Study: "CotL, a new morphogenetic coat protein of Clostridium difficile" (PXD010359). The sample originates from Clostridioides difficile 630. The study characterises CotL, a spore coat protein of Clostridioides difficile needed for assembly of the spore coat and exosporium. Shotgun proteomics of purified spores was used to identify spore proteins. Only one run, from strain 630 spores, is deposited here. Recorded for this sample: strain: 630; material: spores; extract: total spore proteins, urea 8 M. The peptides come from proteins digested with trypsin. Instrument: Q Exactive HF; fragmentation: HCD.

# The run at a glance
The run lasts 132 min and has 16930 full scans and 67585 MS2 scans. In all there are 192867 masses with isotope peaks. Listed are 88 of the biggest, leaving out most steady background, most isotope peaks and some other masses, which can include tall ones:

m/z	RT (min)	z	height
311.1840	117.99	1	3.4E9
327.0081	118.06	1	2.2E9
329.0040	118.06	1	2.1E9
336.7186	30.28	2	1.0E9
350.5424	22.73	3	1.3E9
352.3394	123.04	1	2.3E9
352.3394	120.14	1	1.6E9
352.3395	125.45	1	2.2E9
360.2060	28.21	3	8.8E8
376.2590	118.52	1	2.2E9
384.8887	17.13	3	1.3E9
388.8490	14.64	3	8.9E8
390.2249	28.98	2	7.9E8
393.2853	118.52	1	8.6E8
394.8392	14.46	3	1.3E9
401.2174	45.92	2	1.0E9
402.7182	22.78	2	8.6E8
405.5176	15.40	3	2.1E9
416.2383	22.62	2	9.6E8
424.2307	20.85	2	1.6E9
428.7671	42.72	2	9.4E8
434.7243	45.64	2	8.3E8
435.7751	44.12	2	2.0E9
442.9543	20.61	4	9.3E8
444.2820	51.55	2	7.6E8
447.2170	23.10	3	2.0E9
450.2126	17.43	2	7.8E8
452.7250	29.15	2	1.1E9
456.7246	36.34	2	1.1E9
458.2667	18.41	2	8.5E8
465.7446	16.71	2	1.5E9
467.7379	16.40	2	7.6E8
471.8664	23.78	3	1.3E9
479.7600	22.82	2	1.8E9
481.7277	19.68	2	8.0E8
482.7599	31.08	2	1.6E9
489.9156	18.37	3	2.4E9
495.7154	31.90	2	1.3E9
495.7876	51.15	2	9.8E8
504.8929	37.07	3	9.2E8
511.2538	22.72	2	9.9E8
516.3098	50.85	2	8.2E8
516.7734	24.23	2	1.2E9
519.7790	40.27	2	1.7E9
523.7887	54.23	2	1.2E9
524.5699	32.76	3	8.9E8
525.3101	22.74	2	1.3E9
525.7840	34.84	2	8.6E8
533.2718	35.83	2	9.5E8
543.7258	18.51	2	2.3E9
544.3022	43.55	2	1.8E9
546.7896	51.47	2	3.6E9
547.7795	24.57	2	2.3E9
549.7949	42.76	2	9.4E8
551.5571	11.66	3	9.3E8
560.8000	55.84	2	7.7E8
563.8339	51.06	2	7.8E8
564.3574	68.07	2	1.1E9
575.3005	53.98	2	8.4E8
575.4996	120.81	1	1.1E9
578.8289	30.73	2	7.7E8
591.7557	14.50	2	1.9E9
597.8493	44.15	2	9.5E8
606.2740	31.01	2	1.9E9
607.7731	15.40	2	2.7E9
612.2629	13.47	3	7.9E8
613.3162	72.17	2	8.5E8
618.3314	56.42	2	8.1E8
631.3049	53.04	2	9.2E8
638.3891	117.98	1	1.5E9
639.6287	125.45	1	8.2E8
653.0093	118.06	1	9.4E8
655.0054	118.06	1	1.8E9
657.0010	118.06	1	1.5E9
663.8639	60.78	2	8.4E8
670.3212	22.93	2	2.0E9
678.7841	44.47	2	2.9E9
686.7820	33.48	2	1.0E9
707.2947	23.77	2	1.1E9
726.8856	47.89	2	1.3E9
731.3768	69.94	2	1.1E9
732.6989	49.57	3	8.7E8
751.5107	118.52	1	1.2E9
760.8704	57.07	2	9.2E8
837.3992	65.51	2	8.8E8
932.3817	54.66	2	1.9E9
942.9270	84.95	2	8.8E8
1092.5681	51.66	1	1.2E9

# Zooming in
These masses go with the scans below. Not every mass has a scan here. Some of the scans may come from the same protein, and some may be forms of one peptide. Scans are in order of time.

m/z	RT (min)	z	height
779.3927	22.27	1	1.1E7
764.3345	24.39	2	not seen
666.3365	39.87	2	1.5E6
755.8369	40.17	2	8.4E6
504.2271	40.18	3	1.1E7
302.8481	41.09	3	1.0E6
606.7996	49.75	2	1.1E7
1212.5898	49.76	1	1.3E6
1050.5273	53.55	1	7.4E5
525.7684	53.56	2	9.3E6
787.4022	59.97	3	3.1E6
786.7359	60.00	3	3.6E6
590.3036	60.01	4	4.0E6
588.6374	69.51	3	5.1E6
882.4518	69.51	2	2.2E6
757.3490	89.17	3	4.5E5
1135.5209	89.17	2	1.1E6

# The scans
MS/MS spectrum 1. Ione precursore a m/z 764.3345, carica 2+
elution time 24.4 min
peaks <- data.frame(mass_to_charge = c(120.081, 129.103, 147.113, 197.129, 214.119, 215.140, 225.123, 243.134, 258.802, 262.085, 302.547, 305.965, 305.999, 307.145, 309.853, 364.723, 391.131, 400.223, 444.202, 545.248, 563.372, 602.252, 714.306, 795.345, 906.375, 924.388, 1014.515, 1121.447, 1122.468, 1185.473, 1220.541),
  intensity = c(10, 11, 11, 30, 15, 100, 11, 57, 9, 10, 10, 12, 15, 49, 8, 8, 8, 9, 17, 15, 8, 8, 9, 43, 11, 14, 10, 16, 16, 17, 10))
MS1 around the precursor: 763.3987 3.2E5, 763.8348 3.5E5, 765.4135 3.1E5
First choice: EIVNM[Oxidation]ESYTHC[Carbamidomethyl]K selected as M+1
P(correct): 99%
Annotation:
147.113	y1
307.145	y2
444.202	y3
545.248	y4
795.345	y6
924.388	y7
1185.473	y9
243.134	b2
129.103	y1-H2O
906.375	y7-H2O
1220.541	y10-CH4SO
225.123	b2-H2O
714.306	b6-H2O
602.252	b10-NH3++
215.140	a2
214.119	internal VN
262.085	internal NM[Oxidation]
391.131	internal NM[Oxidation]E

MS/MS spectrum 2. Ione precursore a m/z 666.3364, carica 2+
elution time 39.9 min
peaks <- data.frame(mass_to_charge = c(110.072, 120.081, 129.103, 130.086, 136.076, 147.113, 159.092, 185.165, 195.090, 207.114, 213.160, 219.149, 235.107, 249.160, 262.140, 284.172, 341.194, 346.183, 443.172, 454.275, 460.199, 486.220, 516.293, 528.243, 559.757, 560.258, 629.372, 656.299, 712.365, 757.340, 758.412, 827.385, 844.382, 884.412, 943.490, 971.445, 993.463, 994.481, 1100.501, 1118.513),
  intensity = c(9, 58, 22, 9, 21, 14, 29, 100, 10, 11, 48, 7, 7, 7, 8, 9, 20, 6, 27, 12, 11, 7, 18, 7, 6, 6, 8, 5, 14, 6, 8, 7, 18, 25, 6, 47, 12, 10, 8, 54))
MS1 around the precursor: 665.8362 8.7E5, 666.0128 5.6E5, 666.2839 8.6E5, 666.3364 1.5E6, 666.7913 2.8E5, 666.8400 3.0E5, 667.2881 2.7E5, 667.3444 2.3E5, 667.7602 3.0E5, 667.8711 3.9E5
First choice: IVFSGDEEIGHK selected as M+1
P(correct): 99%
Annotation:
147.113	y1
284.172	y2
341.194	y3
454.275	y4
712.365	y6
827.385	y7
884.412	y8
971.445	y9
486.220	y9++
1118.513	y10
559.757	y10++
213.160	b2
129.103	y1-H2O
130.086	y1-NH3
1100.501	y10-H2O
185.165	a2
195.090	internal GH
207.114	internal FS-CO
235.107	internal FS
110.072	Imm-H
120.081	Imm-F
560.258	y10++ M+1

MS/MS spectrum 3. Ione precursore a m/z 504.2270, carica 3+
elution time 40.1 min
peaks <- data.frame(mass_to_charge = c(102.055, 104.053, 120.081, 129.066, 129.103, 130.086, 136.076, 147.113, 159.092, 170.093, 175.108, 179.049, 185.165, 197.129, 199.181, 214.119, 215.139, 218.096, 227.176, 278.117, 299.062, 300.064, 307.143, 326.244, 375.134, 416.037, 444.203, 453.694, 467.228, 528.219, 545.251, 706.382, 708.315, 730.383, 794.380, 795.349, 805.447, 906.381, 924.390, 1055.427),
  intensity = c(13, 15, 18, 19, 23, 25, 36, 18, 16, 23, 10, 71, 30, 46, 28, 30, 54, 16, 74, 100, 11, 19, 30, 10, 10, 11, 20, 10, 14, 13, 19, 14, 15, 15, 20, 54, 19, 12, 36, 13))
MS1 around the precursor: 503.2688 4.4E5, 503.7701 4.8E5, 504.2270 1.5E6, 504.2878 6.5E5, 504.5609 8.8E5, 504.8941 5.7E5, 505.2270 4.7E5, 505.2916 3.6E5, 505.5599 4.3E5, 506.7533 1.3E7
First choice: EIVNMESYTHC[Carbamidomethyl]K
P(correct): 99%
Annotation:
147.113	y1
307.143	y2
444.203	y3
545.251	y4
708.315	y5
795.349	y6
924.390	y7
1055.427	y8
528.219	y8++
129.103	y1-H2O
130.086	y1-NH3
906.381	y7-H2O
453.694	y7-H2O++
102.055	a1
215.139	a2
375.134	internal NME
104.053	Imm-M
136.076	Imm-Y

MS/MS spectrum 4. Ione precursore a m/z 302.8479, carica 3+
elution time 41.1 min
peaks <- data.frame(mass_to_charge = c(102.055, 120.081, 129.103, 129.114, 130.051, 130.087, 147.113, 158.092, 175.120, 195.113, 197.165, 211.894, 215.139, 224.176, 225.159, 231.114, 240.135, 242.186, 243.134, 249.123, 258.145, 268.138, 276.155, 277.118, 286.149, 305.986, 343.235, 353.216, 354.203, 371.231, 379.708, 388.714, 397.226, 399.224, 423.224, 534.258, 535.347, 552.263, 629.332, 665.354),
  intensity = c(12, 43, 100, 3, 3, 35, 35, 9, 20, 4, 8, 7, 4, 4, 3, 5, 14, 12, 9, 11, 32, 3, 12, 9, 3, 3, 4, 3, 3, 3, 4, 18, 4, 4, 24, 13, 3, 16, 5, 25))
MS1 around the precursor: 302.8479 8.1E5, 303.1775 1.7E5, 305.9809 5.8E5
First choice: LKLEFEK
P(correct): 99%
Annotation:
147.113	y1
276.155	y2
423.224	y3
552.263	y4
665.354	y5
397.226	y6++
242.186	b2
129.103	y1-H2O
130.087	y1-NH3
258.145	y2-H2O
534.258	y4-H2O
388.714	y6-NH3++
224.176	b2-H2O
225.159	b2-NH3
215.139	internal LE-CO
243.134	internal LE
249.123	internal EF-CO
277.118	internal EF
353.216	internal KLE-H2O
371.231	internal KLE
102.055	Imm-E
120.081	Imm-F

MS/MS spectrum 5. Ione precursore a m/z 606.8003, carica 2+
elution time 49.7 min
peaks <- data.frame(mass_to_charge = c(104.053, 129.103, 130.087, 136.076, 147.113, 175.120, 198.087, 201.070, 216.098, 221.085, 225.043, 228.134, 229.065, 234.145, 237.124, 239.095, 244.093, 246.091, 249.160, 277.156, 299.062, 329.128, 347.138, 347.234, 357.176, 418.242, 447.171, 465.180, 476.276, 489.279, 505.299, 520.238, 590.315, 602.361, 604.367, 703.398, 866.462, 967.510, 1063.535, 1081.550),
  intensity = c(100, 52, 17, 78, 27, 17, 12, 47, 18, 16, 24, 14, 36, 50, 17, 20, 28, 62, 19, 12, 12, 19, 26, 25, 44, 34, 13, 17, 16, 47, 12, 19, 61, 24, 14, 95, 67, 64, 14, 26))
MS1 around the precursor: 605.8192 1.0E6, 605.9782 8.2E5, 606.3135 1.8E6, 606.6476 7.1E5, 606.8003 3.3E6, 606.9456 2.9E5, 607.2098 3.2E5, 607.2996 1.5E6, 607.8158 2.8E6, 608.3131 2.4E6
First choice: MNTYLNEISK
P(correct): 99%
Annotation:
147.113	y1
234.145	y2
476.276	y4
590.315	y5
703.398	y6
866.462	y7
967.510	y8
1081.550	y9
246.091	b2
347.138	b3
129.103	y1-H2O
130.087	y1-NH3
1063.535	y9-H2O
229.065	b2-NH3
329.128	b3-H2O
198.087	internal NT-H2O
216.098	internal NT
228.134	internal LN
244.093	internal NE
249.160	internal YL-CO
277.156	internal YL
357.176	internal LNE
520.238	internal YLNE
104.053	Imm-M
136.076	Imm-Y

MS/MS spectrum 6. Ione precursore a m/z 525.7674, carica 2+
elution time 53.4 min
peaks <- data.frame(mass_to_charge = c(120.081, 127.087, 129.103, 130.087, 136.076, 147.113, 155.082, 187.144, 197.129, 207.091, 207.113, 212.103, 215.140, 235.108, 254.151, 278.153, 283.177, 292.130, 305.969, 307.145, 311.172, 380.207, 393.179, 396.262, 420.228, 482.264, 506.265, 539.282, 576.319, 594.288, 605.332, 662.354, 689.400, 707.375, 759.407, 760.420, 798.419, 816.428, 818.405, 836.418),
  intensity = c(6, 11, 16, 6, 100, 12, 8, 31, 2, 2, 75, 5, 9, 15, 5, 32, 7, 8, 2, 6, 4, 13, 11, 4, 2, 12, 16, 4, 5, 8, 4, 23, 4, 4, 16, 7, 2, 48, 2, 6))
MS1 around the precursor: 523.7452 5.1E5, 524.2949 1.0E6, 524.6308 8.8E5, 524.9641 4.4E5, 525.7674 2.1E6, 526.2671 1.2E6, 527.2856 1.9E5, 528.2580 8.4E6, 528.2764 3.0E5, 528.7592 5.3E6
First choice: AYGPGVLDMK
P(correct): 99%
Annotation:
147.113	y1
278.153	y2
393.179	y3
506.265	y4
605.332	y5
662.354	y6
759.407	y7
380.207	y7++
816.428	y8
235.108	b2
292.130	b3
129.103	y1-H2O
130.087	y1-NH3
798.419	y8-H2O
207.113	a2
127.087	internal GP-CO
155.082	internal GP
212.103	internal GPG
254.151	internal PGV
311.172	internal GPGV
482.264	internal PGVLD
136.076	Imm-Y

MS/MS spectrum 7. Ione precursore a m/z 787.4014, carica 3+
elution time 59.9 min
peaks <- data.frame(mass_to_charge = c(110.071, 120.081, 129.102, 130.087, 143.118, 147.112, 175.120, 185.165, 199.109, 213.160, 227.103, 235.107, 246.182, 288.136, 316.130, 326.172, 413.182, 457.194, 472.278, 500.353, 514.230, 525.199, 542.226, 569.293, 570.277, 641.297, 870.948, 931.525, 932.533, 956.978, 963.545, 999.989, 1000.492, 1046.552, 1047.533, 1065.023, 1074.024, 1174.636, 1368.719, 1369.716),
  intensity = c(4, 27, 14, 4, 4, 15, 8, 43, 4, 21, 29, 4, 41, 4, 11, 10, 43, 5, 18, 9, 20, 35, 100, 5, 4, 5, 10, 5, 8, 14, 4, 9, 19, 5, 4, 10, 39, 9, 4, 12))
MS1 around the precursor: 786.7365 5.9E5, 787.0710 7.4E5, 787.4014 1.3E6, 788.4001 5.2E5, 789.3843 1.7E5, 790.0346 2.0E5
First choice: IVFSGDEEIGHKDSTGADVILR selected as M+2
P(correct): 90%
Annotation:
175.120	y1
500.353	y4
931.525	y9
1046.552	y10
1174.636	y11
1368.719	y13
999.989	y19++
213.160	b2
1065.023	y20-NH3++
185.165	a2
110.071	Imm-H
120.081	Imm-F
932.533	y9 M+1
1000.492	y19++ M+1
1369.716	y13 M+1

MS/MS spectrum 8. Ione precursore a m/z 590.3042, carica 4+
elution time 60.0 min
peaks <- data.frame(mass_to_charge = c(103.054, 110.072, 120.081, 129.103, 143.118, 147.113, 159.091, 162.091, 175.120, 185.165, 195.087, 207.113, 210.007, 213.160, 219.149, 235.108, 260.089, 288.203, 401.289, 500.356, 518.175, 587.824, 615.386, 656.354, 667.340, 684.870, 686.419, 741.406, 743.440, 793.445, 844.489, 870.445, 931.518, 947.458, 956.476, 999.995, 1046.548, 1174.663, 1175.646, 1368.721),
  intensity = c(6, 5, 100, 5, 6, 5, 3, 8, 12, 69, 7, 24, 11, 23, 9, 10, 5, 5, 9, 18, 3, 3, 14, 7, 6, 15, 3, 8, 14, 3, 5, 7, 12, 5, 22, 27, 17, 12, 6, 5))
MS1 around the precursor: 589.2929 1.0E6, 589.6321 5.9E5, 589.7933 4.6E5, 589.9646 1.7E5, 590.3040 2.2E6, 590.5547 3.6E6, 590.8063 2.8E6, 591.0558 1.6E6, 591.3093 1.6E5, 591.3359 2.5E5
First choice: IVFSGDEEIGHKDSTGADVILR
P(correct): 99%
Annotation:
175.120	y1
288.203	y2
401.289	y3
500.356	y4
615.386	y5
686.419	y6
743.440	y7
844.489	y8
931.518	y9
1046.548	y10
587.824	y11++
656.354	y12++
1368.721	y13
684.870	y13++
741.406	y14++
870.445	y16++
956.476	y18++
999.995	y19++
213.160	b2
947.458	y18-H2O++
185.165	a2
195.087	internal GH
207.113	internal FS-CO
235.108	internal FS
260.089	internal SGD
110.072	Imm-H
120.081	Imm-F

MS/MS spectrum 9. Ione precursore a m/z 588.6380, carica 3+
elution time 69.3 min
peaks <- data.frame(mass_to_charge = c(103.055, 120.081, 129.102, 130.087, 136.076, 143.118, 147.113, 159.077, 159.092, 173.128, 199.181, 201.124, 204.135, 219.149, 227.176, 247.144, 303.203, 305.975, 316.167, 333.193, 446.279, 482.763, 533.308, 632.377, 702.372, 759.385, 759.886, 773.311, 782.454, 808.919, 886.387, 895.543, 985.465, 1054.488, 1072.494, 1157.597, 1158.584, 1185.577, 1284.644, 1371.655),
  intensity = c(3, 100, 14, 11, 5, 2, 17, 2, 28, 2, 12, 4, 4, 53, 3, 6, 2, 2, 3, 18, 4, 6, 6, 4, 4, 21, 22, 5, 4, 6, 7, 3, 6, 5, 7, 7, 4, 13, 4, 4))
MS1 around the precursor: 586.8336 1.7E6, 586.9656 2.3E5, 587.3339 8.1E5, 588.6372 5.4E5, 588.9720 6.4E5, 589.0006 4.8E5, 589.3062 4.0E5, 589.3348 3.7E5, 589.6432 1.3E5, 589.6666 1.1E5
First choice: FVDENREEIVSLWK
P(correct): 99%
Annotation:
147.113	y1
333.193	y2
446.279	y3
533.308	y4
632.377	y5
759.385	y12++
808.919	y13++
247.144	b2
129.102	y1-H2O
130.087	y1-NH3
316.167	y2-NH3
219.149	a2
173.128	internal SL-CO
201.124	internal SL
120.081	Imm-F
159.092	Imm-W
759.886	y12++ M+1

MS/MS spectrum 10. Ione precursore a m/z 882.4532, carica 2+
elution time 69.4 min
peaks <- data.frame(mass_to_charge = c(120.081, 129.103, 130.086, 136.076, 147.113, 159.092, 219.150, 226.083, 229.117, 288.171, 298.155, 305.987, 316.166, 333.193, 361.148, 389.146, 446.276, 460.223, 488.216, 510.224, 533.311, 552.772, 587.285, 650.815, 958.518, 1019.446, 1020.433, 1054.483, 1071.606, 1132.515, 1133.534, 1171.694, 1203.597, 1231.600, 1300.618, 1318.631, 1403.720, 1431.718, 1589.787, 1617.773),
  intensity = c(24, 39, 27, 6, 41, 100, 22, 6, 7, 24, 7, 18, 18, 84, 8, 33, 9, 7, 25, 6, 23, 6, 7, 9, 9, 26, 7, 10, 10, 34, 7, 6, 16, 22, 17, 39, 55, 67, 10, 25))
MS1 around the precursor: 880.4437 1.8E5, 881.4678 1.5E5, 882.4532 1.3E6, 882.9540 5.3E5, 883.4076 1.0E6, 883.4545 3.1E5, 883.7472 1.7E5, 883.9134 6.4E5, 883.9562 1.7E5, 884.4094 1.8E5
The same neutral mass as scan 9, in a different charge state and at about the same time. Recurring here: scan 9's y1, y2, y3 and y4.
First choice: FVDENREEIVSLWK
P(correct): 90%
Annotation:
147.113	y1
333.193	y2
446.276	y3
533.311	y4
1019.446	b8
510.224	b8++
1231.600	b10
1318.631	b11
1431.718	b12
129.103	y1-H2O
130.086	y1-NH3
316.166	y2-NH3
1300.618	b11-H2O
650.815	b11-H2O++
219.150	a2
1203.597	a10
1403.720	a12
120.081	Imm-F
159.092	Imm-W

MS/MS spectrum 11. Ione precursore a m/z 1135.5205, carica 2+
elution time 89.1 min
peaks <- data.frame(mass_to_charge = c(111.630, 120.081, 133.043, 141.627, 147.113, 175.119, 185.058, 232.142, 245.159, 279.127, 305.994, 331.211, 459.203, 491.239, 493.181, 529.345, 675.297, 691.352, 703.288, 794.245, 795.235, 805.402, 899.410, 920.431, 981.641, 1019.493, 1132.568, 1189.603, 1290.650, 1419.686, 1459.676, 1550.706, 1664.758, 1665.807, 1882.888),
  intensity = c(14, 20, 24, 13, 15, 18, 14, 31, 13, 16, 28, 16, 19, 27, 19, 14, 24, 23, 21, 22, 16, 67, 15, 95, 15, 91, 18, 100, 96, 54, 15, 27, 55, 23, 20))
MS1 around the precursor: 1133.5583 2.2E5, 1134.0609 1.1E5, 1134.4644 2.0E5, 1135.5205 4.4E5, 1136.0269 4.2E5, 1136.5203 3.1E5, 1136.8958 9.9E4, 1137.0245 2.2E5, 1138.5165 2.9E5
First choice: GGLC[Carbamidomethyl]AFNMETGLVDNSLC[Carbamidomethyl]VGR
P(correct): 99%
Annotation:
175.119	y1
232.142	y2
331.211	y3
491.239	y4
691.352	y6
805.402	y7
920.431	y8
1019.493	y9
1132.568	y10
1189.603	y11
1290.650	y12
1419.686	y13
1550.706	y14
1664.758	y15
1882.888	y17
459.203	b5
703.288	b7-NH3
120.081	Imm-F
133.043	Imm-C(cam)

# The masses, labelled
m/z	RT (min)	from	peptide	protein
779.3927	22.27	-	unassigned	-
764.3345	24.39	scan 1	EIVNM[Oxidation]ESYTHC[Carbamidomethyl]K selected as M+1	Glutamate carboxypeptidase, M20 family (Q183Q5)
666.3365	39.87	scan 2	IVFSGDEEIGHK selected as M+1	Glutamate carboxypeptidase, M20 family (Q183Q5)
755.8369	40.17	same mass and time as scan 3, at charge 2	EIVNMESYTHC[Carbamidomethyl]K	Glutamate carboxypeptidase, M20 family (Q183Q5)
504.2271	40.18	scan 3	EIVNMESYTHC[Carbamidomethyl]K	Glutamate carboxypeptidase, M20 family (Q183Q5)
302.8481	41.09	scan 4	LKLEFEK	Glutamate carboxypeptidase, M20 family (Q183Q5)
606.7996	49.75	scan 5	MNTYLNEISK	Glutamate carboxypeptidase, M20 family (Q183Q5)
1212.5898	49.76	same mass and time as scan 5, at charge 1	MNTYLNEISK	Glutamate carboxypeptidase, M20 family (Q183Q5)
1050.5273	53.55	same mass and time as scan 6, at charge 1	AYGPGVLDMK	Glutamate carboxypeptidase, M20 family (Q183Q5)
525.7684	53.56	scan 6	AYGPGVLDMK	Glutamate carboxypeptidase, M20 family (Q183Q5)
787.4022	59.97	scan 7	IVFSGDEEIGHKDSTGADVILR selected as M+2	Glutamate carboxypeptidase, M20 family (Q183Q5)
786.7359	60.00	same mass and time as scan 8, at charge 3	IVFSGDEEIGHKDSTGADVILR	Glutamate carboxypeptidase, M20 family (Q183Q5)
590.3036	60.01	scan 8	IVFSGDEEIGHKDSTGADVILR	Glutamate carboxypeptidase, M20 family (Q183Q5)
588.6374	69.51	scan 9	FVDENREEIVSLWK	Glutamate carboxypeptidase, M20 family (Q183Q5)
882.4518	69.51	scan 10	FVDENREEIVSLWK	Glutamate carboxypeptidase, M20 family (Q183Q5)
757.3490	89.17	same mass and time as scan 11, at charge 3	GGLC[Carbamidomethyl]AFNMETGLVDNSLC[Carbamidomethyl]VGR	Glutamate carboxypeptidase, M20 family (Q183Q5)
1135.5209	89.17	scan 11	GGLC[Carbamidomethyl]AFNMETGLVDNSLC[Carbamidomethyl]VGR	Glutamate carboxypeptidase, M20 family (Q183Q5)

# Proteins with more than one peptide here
- Scans 1, 2, 3, 4, 5, 6, 7, 8, 9, 10 and 11: 8 peptides of Glutamate carboxypeptidase, M20 family (CD630_28220, Q183Q5). These scans cover residues 1-36, 46-52, 109-118, 143-164 and 168-188 of its 390 residues.